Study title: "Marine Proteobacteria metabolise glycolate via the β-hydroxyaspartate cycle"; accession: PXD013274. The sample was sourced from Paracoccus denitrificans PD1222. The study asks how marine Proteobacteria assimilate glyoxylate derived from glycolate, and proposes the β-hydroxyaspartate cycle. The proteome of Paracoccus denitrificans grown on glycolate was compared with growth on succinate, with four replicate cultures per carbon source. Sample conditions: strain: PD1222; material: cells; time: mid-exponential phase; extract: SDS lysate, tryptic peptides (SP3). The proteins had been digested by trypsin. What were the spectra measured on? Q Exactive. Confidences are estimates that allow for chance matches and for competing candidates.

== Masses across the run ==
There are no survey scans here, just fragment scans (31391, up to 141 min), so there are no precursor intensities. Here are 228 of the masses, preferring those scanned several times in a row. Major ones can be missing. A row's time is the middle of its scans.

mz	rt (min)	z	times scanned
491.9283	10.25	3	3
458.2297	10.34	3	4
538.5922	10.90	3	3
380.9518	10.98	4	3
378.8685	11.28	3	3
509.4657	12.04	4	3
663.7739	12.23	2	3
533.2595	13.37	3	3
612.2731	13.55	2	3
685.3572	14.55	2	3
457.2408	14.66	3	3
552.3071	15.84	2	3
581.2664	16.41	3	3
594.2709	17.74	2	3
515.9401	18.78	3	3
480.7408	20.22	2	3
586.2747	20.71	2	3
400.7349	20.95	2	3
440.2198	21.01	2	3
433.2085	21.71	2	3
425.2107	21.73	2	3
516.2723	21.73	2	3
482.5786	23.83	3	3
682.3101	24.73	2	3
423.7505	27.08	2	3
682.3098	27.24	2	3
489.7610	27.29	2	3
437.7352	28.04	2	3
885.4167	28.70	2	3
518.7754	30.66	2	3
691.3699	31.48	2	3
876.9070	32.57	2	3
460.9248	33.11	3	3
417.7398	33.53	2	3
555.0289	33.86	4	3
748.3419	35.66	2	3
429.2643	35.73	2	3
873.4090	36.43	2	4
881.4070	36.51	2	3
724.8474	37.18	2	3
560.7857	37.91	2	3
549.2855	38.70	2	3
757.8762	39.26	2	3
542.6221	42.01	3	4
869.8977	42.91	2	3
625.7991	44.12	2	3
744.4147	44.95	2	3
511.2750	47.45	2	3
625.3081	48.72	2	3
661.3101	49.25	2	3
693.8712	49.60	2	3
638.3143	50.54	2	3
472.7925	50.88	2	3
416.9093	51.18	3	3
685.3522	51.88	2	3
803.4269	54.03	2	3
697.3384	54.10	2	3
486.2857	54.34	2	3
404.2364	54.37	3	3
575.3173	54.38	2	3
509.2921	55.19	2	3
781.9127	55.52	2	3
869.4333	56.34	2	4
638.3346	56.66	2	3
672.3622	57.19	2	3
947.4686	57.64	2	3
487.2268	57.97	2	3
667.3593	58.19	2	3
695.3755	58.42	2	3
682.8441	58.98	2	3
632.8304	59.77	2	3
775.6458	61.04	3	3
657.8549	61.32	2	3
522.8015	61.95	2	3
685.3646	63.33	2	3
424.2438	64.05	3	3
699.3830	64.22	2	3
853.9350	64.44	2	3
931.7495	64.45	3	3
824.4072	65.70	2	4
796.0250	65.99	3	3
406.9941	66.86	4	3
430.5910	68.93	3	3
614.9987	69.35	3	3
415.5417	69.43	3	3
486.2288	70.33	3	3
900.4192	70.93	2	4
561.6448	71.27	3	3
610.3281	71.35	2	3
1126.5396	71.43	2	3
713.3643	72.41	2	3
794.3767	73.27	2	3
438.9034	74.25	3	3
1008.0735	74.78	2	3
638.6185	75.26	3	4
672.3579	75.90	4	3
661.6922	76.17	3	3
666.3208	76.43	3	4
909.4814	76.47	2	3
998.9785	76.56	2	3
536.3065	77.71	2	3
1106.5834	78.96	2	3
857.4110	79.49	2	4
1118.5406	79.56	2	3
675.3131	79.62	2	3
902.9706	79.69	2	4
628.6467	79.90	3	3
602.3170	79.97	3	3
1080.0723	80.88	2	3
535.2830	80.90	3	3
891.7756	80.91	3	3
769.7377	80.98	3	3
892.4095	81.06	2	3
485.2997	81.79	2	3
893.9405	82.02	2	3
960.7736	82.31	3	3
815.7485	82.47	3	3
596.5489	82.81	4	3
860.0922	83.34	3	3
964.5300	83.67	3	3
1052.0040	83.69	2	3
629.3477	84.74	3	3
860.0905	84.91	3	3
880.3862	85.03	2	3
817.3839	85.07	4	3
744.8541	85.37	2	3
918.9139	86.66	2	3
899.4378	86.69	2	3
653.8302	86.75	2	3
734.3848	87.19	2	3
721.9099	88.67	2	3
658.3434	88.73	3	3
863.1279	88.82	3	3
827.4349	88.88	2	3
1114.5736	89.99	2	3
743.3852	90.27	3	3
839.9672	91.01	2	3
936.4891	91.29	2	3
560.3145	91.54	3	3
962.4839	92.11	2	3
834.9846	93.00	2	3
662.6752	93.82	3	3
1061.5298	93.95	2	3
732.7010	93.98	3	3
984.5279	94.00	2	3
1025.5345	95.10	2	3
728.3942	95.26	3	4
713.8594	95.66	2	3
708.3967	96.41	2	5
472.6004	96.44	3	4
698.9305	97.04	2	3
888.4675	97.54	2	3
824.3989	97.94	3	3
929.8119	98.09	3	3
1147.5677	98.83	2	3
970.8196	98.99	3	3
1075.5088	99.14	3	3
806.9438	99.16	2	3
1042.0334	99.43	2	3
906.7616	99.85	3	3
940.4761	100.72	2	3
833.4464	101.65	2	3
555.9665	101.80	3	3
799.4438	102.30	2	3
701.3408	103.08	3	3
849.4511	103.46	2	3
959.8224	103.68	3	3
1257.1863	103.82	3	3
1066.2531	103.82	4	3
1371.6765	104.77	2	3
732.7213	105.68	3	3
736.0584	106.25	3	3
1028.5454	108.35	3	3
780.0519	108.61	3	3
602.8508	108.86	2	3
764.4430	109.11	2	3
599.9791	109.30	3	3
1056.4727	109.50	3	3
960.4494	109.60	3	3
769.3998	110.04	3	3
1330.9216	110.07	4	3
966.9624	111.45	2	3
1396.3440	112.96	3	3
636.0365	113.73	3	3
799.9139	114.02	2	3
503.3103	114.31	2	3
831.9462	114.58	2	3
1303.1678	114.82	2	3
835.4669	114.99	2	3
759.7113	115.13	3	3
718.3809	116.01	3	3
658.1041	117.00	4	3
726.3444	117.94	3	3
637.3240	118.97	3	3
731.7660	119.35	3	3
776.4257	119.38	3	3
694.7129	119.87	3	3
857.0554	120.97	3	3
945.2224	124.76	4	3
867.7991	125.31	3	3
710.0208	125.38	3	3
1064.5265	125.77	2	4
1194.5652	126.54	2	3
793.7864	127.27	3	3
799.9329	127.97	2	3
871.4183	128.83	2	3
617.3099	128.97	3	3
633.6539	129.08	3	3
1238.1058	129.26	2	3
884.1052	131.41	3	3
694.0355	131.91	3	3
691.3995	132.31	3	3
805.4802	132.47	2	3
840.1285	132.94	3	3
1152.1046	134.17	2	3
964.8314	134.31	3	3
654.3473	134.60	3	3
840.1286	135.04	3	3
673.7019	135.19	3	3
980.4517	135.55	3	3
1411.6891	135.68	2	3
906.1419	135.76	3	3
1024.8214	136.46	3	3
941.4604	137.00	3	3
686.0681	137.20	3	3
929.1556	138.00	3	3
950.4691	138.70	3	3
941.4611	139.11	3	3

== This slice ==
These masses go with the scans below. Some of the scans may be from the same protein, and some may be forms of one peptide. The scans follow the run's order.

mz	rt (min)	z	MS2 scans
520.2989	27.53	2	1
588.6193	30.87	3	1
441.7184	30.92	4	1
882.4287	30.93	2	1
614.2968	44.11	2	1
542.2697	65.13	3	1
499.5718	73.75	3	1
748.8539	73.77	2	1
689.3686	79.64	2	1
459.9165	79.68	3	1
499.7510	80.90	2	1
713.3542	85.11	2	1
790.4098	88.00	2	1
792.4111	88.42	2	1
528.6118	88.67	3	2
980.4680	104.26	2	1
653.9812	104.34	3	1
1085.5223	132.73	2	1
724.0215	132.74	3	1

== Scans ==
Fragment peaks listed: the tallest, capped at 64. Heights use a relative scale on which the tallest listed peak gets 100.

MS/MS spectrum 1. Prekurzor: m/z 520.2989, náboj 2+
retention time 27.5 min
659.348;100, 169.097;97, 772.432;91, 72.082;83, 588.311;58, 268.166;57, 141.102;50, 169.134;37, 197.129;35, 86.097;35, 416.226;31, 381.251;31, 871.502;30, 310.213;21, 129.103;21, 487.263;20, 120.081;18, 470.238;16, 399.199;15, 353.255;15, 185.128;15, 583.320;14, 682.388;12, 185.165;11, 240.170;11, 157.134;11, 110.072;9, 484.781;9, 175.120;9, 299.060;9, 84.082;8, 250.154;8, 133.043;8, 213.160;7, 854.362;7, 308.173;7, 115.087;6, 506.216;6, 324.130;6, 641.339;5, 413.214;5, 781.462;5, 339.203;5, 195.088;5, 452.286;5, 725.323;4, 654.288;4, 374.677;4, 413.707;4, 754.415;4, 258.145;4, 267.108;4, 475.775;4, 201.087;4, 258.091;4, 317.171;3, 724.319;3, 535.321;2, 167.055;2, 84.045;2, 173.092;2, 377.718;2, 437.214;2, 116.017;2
Proposed peptide: APVLATAPGSR
Confidence: 99%
Other candidates: none in contention
Source protein: Cobyrinic acid a,c-diamide synthase (Pden_0073, A1AY46)
Ion assignments:
175.12 y1+
416.23 y4+
487.26 y5+
588.31 y6+
659.35 y7+
772.43 y8+
871.50 y9+
484.78 y10++
169.10 b2+
268.17 b3+
381.25 b4+
452.29 b5+
399.20 y4-NH3+
470.24 y5-NH3+
641.34 y7-H2O+
754.42 y8-H2O+
377.72 y8-H2O++
475.78 y10-H2O++
250.15 b3-H2O+
535.32 b6-H2O+
141.10 a2+
240.17 a3+
353.26 a4+
157.13 internal LA-CO
169.13 internal PV-CO
173.09 internal AT
185.13 internal LA
185.17 internal VL-CO
197.13 internal PV
213.16 internal VL
310.21 internal PVL
72.08 immonium V
86.10 immonium L/I
Another precursor seems to contribute: FKDQPC[+57.0215]VVIGHEK/3 at m/z 519.60, with y3+ 413.21, y5+ 583.32, y6+ 682.39, y7+ 781.46

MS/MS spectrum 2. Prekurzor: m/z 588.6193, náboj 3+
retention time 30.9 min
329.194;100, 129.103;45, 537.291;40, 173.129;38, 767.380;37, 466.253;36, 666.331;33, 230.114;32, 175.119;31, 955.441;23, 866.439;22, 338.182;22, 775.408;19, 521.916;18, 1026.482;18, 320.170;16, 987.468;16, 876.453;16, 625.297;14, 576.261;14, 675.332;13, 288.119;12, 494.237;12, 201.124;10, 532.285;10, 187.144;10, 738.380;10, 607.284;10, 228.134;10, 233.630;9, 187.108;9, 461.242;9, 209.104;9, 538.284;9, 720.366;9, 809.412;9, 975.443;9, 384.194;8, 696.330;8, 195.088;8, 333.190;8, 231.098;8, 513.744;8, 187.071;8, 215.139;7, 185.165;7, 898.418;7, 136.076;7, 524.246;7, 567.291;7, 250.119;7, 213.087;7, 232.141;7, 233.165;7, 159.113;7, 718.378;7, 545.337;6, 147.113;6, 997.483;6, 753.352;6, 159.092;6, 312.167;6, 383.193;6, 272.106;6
Proposed peptide: SLHGETIAGMTEAHPGR
Confidence: 99%
Other candidates: none in contention
Source protein: Cobyrinic acid a,c-diamide synthase (Pden_0073, A1AY46)
Ion assignments:
175.12 y1+
232.14 y2+
329.19 y3+
466.25 y4+
233.63 y4++
537.29 y5+
666.33 y6+
767.38 y7+
384.19 y7++
898.42 y8+
955.44 y9+
1026.48 y10+
513.74 y10++
521.92 y15+++
201.12 b2+
338.18 b3+
524.25 b5+
625.30 b6+
738.38 b7+
809.41 b8+
866.44 b9+
997.48 b10+
312.17 y3-NH3+
320.17 b3-H2O+
607.28 b6-H2O+
720.37 b7-H2O+
173.13 a2+
187.07 internal GE
187.14 internal TI-CO
195.09 internal HG
209.10 internal AH
213.09 internal ET-H2O
215.14 internal TI
231.10 internal ET
288.12 internal GET

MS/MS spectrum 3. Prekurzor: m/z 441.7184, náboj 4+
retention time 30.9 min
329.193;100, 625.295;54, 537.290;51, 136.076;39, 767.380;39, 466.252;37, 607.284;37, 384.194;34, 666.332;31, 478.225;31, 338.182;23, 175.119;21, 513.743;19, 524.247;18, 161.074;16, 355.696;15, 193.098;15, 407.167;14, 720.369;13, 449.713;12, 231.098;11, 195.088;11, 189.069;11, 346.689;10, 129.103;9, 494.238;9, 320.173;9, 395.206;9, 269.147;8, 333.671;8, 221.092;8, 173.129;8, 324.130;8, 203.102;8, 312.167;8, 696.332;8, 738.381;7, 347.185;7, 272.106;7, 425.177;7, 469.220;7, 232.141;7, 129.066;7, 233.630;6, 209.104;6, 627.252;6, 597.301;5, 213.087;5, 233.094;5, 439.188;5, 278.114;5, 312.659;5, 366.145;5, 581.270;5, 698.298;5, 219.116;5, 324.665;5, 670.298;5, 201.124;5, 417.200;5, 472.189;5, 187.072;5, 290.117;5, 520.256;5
Same neutral mass as scan 2, at another charge and at about the same time. Recurring here: that scan's y3+, y4+, y4++, y5+, y6+, y7+, y7++ and y10++.
Proposed peptide: SLHGETIAGMTEAHPGR
Confidence: 99%
Other candidates: none in contention
Source protein: Cobyrinic acid a,c-diamide synthase (Pden_0073, A1AY46)
Ion assignments:
175.12 y1+
232.14 y2+
329.19 y3+
466.25 y4+
233.63 y4++
537.29 y5+
269.15 y5++
666.33 y6+
333.67 y6++
767.38 y7+
384.19 y7++
449.71 y8++
478.23 y9++
513.74 y10++
201.12 b2+
338.18 b3+
395.21 b4+
524.25 b5+
625.30 b6+
738.38 b7+
312.17 y3-NH3+
324.67 y6-H2O++
469.22 y9-H2O++
320.17 b3-H2O+
607.28 b6-H2O+
720.37 b7-H2O+
173.13 a2+
597.30 a6+
129.07 internal AG
161.07 internal GM-CO
187.07 internal GE
189.07 internal GM
195.09 internal HG
203.10 internal ET-CO
209.10 internal AH
213.09 internal ET-H2O
231.10 internal ET
233.09 internal MT
272.11 internal GMT-H2O
290.12 internal GMT
324.13 internal HGE
425.18 internal HGET

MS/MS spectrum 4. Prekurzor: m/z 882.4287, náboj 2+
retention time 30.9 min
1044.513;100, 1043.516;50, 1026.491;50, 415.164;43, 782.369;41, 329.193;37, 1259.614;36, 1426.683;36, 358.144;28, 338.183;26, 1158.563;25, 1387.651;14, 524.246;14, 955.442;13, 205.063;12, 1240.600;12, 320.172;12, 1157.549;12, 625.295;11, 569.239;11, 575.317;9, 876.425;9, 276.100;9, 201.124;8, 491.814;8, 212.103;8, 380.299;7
The same neutral mass as scan 3, at another charge and at about the same time. The peaks in common include that scan's b2+, b3+, b5+, b6+ and y3+.
Proposed peptide: SLHGETIAGMTEAHPGR
Confidence: 90%
Other candidates: none in contention
Source protein: Cobyrinic acid a,c-diamide synthase (Pden_0073, A1AY46)
Ion assignments:
329.19 y3+
955.44 y9+
1240.60 y12+
1426.68 y14+
782.37 y15++
201.12 b2+
338.18 b3+
524.25 b5+
625.30 b6+
320.17 b3-H2O+

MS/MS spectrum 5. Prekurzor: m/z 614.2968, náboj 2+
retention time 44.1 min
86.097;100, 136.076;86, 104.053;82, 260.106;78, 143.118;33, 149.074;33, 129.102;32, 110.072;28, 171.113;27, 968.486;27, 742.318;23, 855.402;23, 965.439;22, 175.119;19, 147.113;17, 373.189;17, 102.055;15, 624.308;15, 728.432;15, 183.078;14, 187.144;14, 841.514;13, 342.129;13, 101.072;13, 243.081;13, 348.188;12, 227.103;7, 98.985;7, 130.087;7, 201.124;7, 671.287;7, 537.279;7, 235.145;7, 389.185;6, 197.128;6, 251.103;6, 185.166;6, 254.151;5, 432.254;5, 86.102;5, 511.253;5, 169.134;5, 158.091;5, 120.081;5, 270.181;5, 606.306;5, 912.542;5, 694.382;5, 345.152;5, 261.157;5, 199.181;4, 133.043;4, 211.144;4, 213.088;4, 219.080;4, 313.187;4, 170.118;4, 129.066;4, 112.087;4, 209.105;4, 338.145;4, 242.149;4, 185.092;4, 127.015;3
Proposed peptide: MQIIAC[+57.0215]YSNK
Confidence: 99%
Other candidates: none in contention
Source protein: Cobyrinic acid a,c-diamide synthase (Pden_0073, A1AY46)
Ion assignments:
147.11 y1+
261.16 y2+
348.19 y3+
511.25 y4+
671.29 y5+
742.32 y6+
855.40 y7+
968.49 y8+
260.11 b2+
373.19 b3+
129.10 y1-H2O+
130.09 y1-NH3+
243.08 b2-NH3+
242.15 internal QI
251.10 internal YS
86.10 immonium L/I
101.07 immonium Q
104.05 immonium M
133.04 immonium C(cam)
136.08 immonium Y

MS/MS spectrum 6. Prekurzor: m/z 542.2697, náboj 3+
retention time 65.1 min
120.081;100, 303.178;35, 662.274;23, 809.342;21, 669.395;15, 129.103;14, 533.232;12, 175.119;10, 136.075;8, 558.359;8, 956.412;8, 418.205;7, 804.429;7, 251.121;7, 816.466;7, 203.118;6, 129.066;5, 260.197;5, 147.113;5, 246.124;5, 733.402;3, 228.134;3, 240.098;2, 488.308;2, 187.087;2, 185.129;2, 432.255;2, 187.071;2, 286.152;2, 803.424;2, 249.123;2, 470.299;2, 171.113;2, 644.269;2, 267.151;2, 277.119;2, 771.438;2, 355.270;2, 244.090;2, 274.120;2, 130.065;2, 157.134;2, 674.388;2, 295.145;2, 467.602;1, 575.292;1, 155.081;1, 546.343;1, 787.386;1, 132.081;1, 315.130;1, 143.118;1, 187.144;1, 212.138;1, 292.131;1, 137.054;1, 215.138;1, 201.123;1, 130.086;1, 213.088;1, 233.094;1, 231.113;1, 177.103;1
Proposed peptide: KLIDAQFFEDDQR
Confidence: 99%
Other candidates: none in contention
Source protein: Cobyrinic acid a,c-diamide synthase (Pden_0073, A1AY46)
Ion assignments:
175.12 y1+
303.18 y2+
418.21 y3+
533.23 y4+
662.27 y5+
809.34 y6+
956.41 y7+
355.27 b3+
470.30 b4+
669.40 b6+
816.47 b7+
286.15 y2-NH3+
644.27 y5-H2O+
187.07 internal DA
249.12 internal FE-CO
267.15 internal FF-CO
277.12 internal FE
295.15 internal FF
315.13 internal DAQ
120.08 immonium F

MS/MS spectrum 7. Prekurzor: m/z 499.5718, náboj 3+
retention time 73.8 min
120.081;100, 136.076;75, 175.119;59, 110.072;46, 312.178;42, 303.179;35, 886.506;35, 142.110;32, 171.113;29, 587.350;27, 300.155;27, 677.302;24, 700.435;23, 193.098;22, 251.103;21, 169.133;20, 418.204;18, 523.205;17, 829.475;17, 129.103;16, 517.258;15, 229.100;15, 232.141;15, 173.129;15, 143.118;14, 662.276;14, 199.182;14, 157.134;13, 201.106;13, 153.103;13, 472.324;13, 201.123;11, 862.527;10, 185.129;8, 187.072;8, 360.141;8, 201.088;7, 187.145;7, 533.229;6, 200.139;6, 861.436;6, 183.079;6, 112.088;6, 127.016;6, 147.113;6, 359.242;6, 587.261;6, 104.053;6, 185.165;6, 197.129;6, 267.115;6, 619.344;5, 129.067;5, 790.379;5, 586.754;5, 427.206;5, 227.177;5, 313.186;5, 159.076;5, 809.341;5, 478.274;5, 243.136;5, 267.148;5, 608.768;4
Compared with scan 6, this peptide measures about 128.09 Da lighter. Recurring here: scan 6's y1+, y2+, y3+, y4+, y5+ and y6+. Shifted by that mass: that scan's b3+ to 227.18 (b2+ here).
Proposed peptide: LIDAQFFEDDQR
Confidence: 99%
Other candidates: none in contention
Source protein: Cobyrinic acid a,c-diamide synthase (Pden_0073, A1AY46)
Ion assignments:
175.12 y1+
303.18 y2+
418.20 y3+
533.23 y4+
267.12 y4++
662.28 y5+
809.34 y6+
227.18 b2+
199.18 a2+
300.16 internal IDA
112.09 immonium R-NH3
120.08 immonium F

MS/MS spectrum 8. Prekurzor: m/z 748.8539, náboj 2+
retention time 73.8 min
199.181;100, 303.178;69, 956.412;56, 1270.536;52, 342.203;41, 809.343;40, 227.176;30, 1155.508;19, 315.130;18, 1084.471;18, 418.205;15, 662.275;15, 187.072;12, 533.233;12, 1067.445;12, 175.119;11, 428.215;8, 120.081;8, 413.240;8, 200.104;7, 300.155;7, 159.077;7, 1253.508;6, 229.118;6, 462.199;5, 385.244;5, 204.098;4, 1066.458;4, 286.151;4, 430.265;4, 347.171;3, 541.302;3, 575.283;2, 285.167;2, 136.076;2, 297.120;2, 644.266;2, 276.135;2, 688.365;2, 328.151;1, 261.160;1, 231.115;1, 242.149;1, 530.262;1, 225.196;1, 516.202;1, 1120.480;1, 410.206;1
The same neutral mass as scan 7, at another charge and at about the same time. The peaks in common include scan 7's b2+, y1+, y2+, y3+, y4+, y5+ and y6+.
Proposed peptide: LIDAQFFEDDQR
Confidence: 99%
Other candidates: none in contention
Source protein: Cobyrinic acid a,c-diamide synthase (Pden_0073, A1AY46)
Ion assignments:
175.12 y1+
303.18 y2+
418.21 y3+
533.23 y4+
662.28 y5+
809.34 y6+
956.41 y7+
1084.47 y8+
1155.51 y9+
1270.54 y10+
227.18 b2+
342.20 b3+
413.24 b4+
541.30 b5+
688.37 b6+
285.17 y2-H2O+
286.15 y2-NH3+
516.20 y4-NH3+
644.27 y5-H2O+
1066.46 y8-H2O+
1067.45 y8-NH3+
1253.51 y10-NH3+
199.18 a2+
385.24 a4+
159.08 internal DA-CO
187.07 internal DA
200.10 internal AQ
229.12 internal ID
276.14 internal QF
300.16 internal IDA
315.13 internal DAQ
347.17 internal AQF
428.22 internal IDAQ
462.20 internal DAQF
120.08 immonium F

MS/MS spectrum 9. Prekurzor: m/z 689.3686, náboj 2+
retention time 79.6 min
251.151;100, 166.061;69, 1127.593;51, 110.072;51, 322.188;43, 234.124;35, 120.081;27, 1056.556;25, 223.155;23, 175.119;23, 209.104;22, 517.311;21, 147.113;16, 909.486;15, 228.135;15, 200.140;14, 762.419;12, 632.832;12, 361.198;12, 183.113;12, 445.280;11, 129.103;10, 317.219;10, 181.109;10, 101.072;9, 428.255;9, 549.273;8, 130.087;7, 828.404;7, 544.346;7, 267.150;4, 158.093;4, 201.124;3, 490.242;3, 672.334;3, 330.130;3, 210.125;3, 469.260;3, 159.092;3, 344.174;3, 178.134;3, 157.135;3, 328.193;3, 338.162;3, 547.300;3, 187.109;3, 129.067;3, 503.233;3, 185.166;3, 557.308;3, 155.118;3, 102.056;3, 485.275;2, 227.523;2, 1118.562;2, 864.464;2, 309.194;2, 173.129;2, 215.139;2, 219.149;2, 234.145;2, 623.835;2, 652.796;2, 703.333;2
Proposed peptide: IHAFFSMVQGIK
Confidence: 99%
Other candidates: none in contention
Source protein: Cobyrinic acid a,c-diamide synthase (Pden_0073, A1AY46)
Ion assignments:
147.11 y1+
317.22 y3+
445.28 y4+
544.35 y5+
762.42 y7+
909.49 y8+
1056.56 y9+
1127.59 y10+
632.83 y11++
251.15 b2+
322.19 b3+
469.26 b4+
129.10 y1-H2O+
130.09 y1-NH3+
428.26 y4-NH3+
223.16 a2+
181.11 internal HA-CO
200.14 internal VQ-CO
209.10 internal HA
228.14 internal VQ
101.07 immonium Q
110.07 immonium H
120.08 immonium F

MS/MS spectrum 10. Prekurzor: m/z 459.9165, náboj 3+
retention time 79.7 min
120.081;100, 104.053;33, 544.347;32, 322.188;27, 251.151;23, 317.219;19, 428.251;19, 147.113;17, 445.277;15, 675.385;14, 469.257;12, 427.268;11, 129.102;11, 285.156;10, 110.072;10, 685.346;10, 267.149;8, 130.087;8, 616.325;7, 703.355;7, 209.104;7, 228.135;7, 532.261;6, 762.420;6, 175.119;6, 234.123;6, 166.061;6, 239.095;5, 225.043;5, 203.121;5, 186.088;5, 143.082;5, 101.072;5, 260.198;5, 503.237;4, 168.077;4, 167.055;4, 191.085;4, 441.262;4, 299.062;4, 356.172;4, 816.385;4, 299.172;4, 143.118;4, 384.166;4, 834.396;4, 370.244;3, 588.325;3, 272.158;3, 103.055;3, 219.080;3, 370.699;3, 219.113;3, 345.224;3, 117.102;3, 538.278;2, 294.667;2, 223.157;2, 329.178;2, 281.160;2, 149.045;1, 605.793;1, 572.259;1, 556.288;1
Same neutral mass as scan 9, at another charge and at about the same time. Recurring here: scan 9's b2+, b3+, b4+, y1+, y3+, y4+, y5+ and y7+.
Proposed peptide: IHAFFSMVQGIK
Confidence: 99%
Other candidates: none in contention
Source protein: Cobyrinic acid a,c-diamide synthase (Pden_0073, A1AY46)
Ion assignments:
147.11 y1+
260.20 y2+
317.22 y3+
445.28 y4+
544.35 y5+
675.39 y6+
762.42 y7+
251.15 b2+
322.19 b3+
469.26 b4+
616.33 b5+
703.36 b6+
834.40 b7+
129.10 y1-H2O+
130.09 y1-NH3+
427.27 y4-H2O+
428.25 y4-NH3+
685.35 b6-H2O+
816.39 b7-H2O+
223.16 a2+
441.26 a4+
588.33 a5+
186.09 internal QG
191.09 internal SM-CO
209.10 internal HA
219.08 internal SM
219.11 internal AF
228.14 internal VQ
285.16 internal VQG
299.17 internal QGI
356.17 internal HAF
503.24 internal HAFF
101.07 immonium Q
104.05 immonium M
110.07 immonium H
120.08 immonium F

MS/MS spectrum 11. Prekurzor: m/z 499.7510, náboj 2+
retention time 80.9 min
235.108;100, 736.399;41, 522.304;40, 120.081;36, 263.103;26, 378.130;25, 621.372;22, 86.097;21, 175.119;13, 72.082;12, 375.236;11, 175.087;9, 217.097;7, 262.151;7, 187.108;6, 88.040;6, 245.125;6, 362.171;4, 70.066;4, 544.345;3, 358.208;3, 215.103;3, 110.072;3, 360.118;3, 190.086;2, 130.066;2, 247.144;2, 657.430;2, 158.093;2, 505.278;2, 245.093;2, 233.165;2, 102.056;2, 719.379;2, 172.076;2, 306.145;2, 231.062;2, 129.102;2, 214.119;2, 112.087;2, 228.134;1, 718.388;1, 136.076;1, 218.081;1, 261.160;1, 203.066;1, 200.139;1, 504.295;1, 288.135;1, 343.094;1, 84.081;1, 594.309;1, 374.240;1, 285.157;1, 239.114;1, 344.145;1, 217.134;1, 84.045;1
Proposed peptide: DFDVFLSR
Confidence: 99%
Other candidates: none in contention
Source protein: Cobyrinic acid a,c-diamide synthase (Pden_0073, A1AY46)
Ion assignments:
175.12 y1+
262.15 y2+
375.24 y3+
522.30 y4+
621.37 y5+
736.40 y6+
263.10 b2+
378.13 b3+
158.09 y1-NH3+
245.13 y2-NH3+
358.21 y3-NH3+
504.30 y4-H2O+
505.28 y4-NH3+
718.39 y6-H2O+
719.38 y6-NH3+
245.09 b2-H2O+
360.12 b3-H2O+
88.04 a1+
235.11 a2+
187.11 internal DV-CO
215.10 internal DV
233.17 internal FL-CO
247.14 internal VF
261.16 internal FL
362.17 internal FDV
72.08 immonium V
86.10 immonium L/I
112.09 immonium R-NH3
120.08 immonium F

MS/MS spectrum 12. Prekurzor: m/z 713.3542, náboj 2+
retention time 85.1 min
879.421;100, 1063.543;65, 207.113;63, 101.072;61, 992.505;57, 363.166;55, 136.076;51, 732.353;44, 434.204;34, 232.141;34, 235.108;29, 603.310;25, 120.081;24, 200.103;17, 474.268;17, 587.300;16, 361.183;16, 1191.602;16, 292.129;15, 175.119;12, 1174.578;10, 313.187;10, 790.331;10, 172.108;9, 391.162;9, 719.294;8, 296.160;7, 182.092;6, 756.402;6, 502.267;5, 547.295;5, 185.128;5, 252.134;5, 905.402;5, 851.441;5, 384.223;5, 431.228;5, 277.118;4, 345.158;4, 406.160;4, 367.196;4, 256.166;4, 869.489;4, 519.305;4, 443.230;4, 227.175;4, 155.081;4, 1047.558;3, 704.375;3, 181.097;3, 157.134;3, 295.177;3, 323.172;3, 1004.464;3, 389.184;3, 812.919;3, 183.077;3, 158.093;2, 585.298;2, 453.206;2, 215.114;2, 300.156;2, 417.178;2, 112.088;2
Proposed peptide: AYQALFEEIEGR
Confidence: 99%
Other candidates: none in contention
Source protein: Cobyrinic acid a,c-diamide synthase (Pden_0073, A1AY46)
Ion assignments:
175.12 y1+
232.14 y2+
361.18 y3+
474.27 y4+
603.31 y5+
732.35 y6+
879.42 y7+
992.51 y8+
1063.54 y9+
1191.60 y10+
235.11 b2+
363.17 b3+
434.20 b4+
158.09 y1-NH3+
215.11 y2-NH3+
585.30 y5-H2O+
1174.58 y10-NH3+
587.30 y10-H2O++
345.16 b3-H2O+
417.18 b4-NH3+
207.11 a2+
157.13 internal AL-CO
172.11 internal QA-CO
185.13 internal AL
200.10 internal QA
277.12 internal FE
292.13 internal YQ
300.16 internal IEG
313.19 internal QAL
406.16 internal FEE
101.07 immonium Q
112.09 immonium R-NH3
120.08 immonium F
136.08 immonium Y

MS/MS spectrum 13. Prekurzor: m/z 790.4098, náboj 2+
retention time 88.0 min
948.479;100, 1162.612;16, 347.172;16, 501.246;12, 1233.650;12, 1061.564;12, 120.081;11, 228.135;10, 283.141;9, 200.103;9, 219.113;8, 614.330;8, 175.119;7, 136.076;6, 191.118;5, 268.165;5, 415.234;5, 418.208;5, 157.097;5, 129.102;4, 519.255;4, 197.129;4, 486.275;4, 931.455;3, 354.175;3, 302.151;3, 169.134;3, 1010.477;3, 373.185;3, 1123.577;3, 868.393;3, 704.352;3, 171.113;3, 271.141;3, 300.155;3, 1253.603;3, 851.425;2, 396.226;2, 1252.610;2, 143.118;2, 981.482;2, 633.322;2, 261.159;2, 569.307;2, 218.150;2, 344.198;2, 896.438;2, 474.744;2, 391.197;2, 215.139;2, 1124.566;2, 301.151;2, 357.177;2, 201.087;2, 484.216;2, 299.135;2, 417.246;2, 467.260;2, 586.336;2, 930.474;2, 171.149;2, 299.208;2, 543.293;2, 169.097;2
Proposed peptide: FAQATIPFASEIER
Confidence: 99%
Other candidates: none in contention
Source protein: Cobyrinic acid a,c-diamide synthase (Pden_0073, A1AY46)
Ion assignments:
175.12 y1+
417.25 y3+
633.32 y5+
704.35 y6+
851.43 y7+
948.48 y8+
474.74 y8++
1061.56 y9+
1162.61 y10+
1233.65 y11+
219.11 b2+
347.17 b3+
418.21 b4+
519.26 b5+
931.46 y8-NH3+
501.25 b5-H2O+
614.33 b6-H2O+
930.47 b9-NH3+
191.12 a2+
197.13 internal TI-H2O
200.10 internal AQ
215.14 internal TI
271.14 internal AQA
283.14 internal QAT-H2O
301.15 internal QAT
120.08 immonium F

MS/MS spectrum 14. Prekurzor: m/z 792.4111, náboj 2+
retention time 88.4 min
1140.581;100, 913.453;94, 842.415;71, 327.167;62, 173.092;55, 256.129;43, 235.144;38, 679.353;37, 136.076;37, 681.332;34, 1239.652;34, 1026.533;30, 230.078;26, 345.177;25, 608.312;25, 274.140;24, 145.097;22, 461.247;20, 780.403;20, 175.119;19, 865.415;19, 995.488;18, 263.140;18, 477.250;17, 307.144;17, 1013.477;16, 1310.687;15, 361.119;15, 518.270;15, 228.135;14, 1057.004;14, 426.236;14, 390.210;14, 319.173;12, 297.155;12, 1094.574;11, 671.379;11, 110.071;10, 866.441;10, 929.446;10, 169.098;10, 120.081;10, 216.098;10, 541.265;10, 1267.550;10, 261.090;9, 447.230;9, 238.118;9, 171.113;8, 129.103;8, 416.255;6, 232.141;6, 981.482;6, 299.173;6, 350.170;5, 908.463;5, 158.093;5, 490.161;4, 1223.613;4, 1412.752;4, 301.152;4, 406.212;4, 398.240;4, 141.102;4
Proposed peptide: TATAVNLAYAFAASGR
Confidence: 99%
Other candidates: none in contention
Source protein: Cobyrinic acid a,c-diamide synthase (Pden_0073, A1AY46)
Ion assignments:
175.12 y1+
232.14 y2+
319.17 y3+
390.21 y4+
461.25 y5+
608.31 y6+
679.35 y7+
842.42 y8+
913.45 y9+
1026.53 y10+
1140.58 y11+
1239.65 y12+
1310.69 y13+
173.09 b2+
274.14 b3+
345.18 b4+
671.38 b7+
158.09 y1-NH3+
256.13 b3-H2O+
327.17 b4-H2O+
426.24 b5-H2O+
541.27 b6-NH3+
145.10 a2+
171.11 internal AV
216.10 internal ASG
228.14 internal NL
299.17 internal NLA
398.24 internal AVNL
120.08 immonium F
136.08 immonium Y

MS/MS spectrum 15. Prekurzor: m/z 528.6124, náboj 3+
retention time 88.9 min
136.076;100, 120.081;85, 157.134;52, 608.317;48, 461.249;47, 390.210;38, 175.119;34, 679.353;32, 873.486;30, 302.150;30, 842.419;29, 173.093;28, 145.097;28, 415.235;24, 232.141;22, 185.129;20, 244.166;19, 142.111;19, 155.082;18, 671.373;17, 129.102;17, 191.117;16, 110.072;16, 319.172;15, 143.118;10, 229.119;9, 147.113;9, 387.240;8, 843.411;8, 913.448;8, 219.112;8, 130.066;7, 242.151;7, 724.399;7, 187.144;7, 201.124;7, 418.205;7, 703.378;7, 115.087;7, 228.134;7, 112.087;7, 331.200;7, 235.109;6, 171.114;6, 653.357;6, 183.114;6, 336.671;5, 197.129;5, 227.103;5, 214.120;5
The same neutral mass as scan 14, in a different charge state. Shared peaks include scan 14's y2+, y3+, y4+, y5+, y6+, y7+, y8+ and y9+.
Proposed peptide: TATAVNLAYAFAASGR
Confidence: 99%
Other candidates: none in contention
Source protein: Cobyrinic acid a,c-diamide synthase (Pden_0073, A1AY46)
Ion assignments:
175.12 y1+
232.14 y2+
319.17 y3+
390.21 y4+
461.25 y5+
608.32 y6+
679.35 y7+
842.42 y8+
913.45 y9+
173.09 b2+
671.37 b7+
302.15 y3-NH3+
155.08 b2-H2O+
653.36 b7-H2O+
724.40 b8-H2O+
145.10 a2+
143.12 internal AV-CO
157.13 internal LA-CO
171.11 internal AV
185.13 internal LA
191.12 internal AF-CO
214.12 internal VN
219.11 internal AF
228.13 internal NL
235.11 internal AY
112.09 immonium R-NH3
120.08 immonium F
136.08 immonium Y

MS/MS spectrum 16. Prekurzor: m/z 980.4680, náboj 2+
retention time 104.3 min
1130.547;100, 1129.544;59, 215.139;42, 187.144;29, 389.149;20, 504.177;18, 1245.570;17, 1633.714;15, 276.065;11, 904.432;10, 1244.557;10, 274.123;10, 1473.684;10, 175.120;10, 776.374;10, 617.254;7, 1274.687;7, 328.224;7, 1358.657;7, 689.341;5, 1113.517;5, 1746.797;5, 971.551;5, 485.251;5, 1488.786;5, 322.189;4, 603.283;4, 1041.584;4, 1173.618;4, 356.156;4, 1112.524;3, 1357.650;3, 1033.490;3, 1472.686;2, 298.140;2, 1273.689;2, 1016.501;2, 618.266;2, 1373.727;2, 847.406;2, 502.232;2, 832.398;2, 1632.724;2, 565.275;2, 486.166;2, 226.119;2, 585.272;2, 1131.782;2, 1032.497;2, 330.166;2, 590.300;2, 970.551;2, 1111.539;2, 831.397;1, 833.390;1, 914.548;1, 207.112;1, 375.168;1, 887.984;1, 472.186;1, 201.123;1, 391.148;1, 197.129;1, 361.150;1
Proposed peptide: TLLC[+57.0215]DLDPQGASGFYFR
Confidence: 99%
Other candidates: none in contention
Source protein: Cobyrinic acid a,c-diamide synthase (Pden_0073, A1AY46)
Ion assignments:
175.12 y1+
322.19 y2+
485.25 y3+
689.34 y5+
776.37 y6+
847.41 y7+
904.43 y8+
1032.50 y9+
1129.54 y10+
565.28 y10++
1244.56 y11+
1357.65 y12+
1472.69 y13+
1632.72 y14+
215.14 b2+
328.22 b3+
603.28 b5+
831.40 b7+
1113.52 b10+
1111.54 y10-H2O+
1112.52 y10-NH3+
197.13 b2-H2O+
585.27 b5-H2O+
187.14 a2+
226.12 internal PQ
274.12 internal LC[+57.0215]
276.07 internal C[+57.0215]D
389.15 internal LC[+57.0215]D
502.23 internal LLC[+57.0215]D
504.18 internal C[+57.0215]DLD

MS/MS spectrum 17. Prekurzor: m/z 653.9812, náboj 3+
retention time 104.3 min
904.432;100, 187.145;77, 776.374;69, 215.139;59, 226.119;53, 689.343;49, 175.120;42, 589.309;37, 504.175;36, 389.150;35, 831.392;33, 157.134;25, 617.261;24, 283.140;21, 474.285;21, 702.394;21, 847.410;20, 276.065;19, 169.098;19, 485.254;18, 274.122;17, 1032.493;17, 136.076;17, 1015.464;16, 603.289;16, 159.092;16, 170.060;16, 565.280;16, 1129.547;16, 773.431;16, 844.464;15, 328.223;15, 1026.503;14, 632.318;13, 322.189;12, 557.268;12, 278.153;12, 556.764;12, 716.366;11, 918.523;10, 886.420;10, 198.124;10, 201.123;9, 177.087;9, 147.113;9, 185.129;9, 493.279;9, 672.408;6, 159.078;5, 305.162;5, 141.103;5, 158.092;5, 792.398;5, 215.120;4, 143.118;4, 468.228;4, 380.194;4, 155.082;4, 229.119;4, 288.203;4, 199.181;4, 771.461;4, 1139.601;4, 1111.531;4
The same neutral mass as scan 16, at another charge and at about the same time. Recurring here: that scan's y3+, y5+, y6+, y7+, y8+, y9+, y10+ and y10++.
Proposed peptide: TLLC[+57.0215]DLDPQGASGFYFR
Confidence: 99%
Other candidates: none in contention
Source protein: Cobyrinic acid a,c-diamide synthase (Pden_0073, A1AY46)
Ion assignments:
175.12 y1+
322.19 y2+
485.25 y3+
632.32 y4+
689.34 y5+
776.37 y6+
847.41 y7+
904.43 y8+
1032.49 y9+
1129.55 y10+
565.28 y10++
215.14 b2+
328.22 b3+
716.37 b6+
831.39 b7+
158.09 y1-NH3+
305.16 y2-NH3+
468.23 y3-NH3+
886.42 y8-H2O+
1015.46 y9-NH3+
1111.53 y10-H2O+
556.76 y10-NH3++
187.15 a2+
159.08 internal AS
198.12 internal PQ-CO
201.12 internal DL-CO
226.12 internal PQ
229.12 internal DL
274.12 internal LC[+57.0215]
276.07 internal C[+57.0215]D
283.14 internal PQG
389.15 internal LC[+57.0215]D
504.18 internal C[+57.0215]DLD
136.08 immonium Y
557.27 y10-NH3++ 13C

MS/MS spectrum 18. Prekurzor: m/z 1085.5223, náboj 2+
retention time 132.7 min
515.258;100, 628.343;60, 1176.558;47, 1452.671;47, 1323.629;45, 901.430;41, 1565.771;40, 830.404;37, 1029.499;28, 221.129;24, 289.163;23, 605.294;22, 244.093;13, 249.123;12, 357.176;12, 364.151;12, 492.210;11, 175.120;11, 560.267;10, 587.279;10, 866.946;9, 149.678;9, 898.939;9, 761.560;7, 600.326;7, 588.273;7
Proposed peptide: TFDQLLEFFQASDLPENR
Confidence: 99%
Other candidates: none in contention
Source protein: Cobyrinic acid a,c-diamide synthase (Pden_0073, A1AY46)
Ion assignments:
175.12 y1+
289.16 y2+
515.26 y4+
628.34 y5+
830.40 y7+
901.43 y8+
1029.50 y9+
1176.56 y10+
1323.63 y11+
1452.67 y12+
1565.77 y13+
249.12 b2+
364.15 b3+
492.21 b4+
605.29 b5+
587.28 b5-H2O+
588.27 b5-NH3+
221.13 a2+
244.09 internal DQ
357.18 internal DQL

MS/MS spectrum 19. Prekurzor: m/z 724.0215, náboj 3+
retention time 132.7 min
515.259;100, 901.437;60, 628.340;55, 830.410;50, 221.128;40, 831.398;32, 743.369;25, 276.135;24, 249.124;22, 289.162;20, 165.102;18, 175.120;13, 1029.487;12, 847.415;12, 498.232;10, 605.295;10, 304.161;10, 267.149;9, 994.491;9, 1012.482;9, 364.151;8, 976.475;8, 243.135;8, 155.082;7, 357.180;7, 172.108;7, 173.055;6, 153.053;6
The same neutral mass as scan 18, in a different charge state and at about the same time. The peaks in common include that scan's b5+, y1+, y2+, y4+, y5+, y7+, y8+ and y9+.
Proposed peptide: TFDQLLEFFQASDLPENR
Confidence: 99%
Other candidates: none in contention
Source protein: Cobyrinic acid a,c-diamide synthase (Pden_0073, A1AY46)
Ion assignments:
175.12 y1+
289.16 y2+
515.26 y4+
628.34 y5+
743.37 y6+
830.41 y7+
901.44 y8+
1029.49 y9+
249.12 b2+
364.15 b3+
605.30 b5+
847.42 b7+
994.49 b8+
498.23 y4-NH3+
1012.48 y9-NH3+
976.48 b8-H2O+
221.13 a2+
243.14 internal LE
276.14 internal FQ
357.18 internal DQL

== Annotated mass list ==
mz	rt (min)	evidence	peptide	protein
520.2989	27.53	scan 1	APVLATAPGSR	Cobyrinic acid a,c-diamide synthase (A1AY46)
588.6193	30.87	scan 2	SLHGETIAGMTEAHPGR	Cobyrinic acid a,c-diamide synthase (A1AY46)
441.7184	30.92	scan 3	SLHGETIAGMTEAHPGR	Cobyrinic acid a,c-diamide synthase (A1AY46)
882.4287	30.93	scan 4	SLHGETIAGMTEAHPGR	Cobyrinic acid a,c-diamide synthase (A1AY46)
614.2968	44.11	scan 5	MQIIAC[+57.0215]YSNK	Cobyrinic acid a,c-diamide synthase (A1AY46)
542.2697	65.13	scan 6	KLIDAQFFEDDQR	Cobyrinic acid a,c-diamide synthase (A1AY46)
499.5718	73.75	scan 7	LIDAQFFEDDQR	Cobyrinic acid a,c-diamide synthase (A1AY46)
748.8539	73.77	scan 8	LIDAQFFEDDQR	Cobyrinic acid a,c-diamide synthase (A1AY46)
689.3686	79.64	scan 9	IHAFFSMVQGIK	Cobyrinic acid a,c-diamide synthase (A1AY46)
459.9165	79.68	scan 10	IHAFFSMVQGIK	Cobyrinic acid a,c-diamide synthase (A1AY46)
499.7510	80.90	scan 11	DFDVFLSR	Cobyrinic acid a,c-diamide synthase (A1AY46)
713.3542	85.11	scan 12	AYQALFEEIEGR	Cobyrinic acid a,c-diamide synthase (A1AY46)
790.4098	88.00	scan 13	FAQATIPFASEIER	Cobyrinic acid a,c-diamide synthase (A1AY46)
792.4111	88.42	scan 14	TATAVNLAYAFAASGR	Cobyrinic acid a,c-diamide synthase (A1AY46)
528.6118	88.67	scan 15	TATAVNLAYAFAASGR	Cobyrinic acid a,c-diamide synthase (A1AY46)
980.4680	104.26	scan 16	TLLC[+57.0215]DLDPQGASGFYFR	Cobyrinic acid a,c-diamide synthase (A1AY46)
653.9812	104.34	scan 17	TLLC[+57.0215]DLDPQGASGFYFR	Cobyrinic acid a,c-diamide synthase (A1AY46)
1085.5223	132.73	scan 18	TFDQLLEFFQASDLPENR	Cobyrinic acid a,c-diamide synthase (A1AY46)
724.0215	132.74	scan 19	TFDQLLEFFQASDLPENR	Cobyrinic acid a,c-diamide synthase (A1AY46)

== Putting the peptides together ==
- Scans 1, 2, 3, 4, 5, 6, 7, 8, 9, 10, 11, 12, 13, 14, 15, 16, 17, 18 and 19: 12 peptides of Cobyrinic acid a,c-diamide synthase (Pden_0073, A1AY46). These scans cover residues 1-10, 16-31, 33-49, 55-67, 91-98, 155-215, 221-231 and 235-246 of its 249 residues.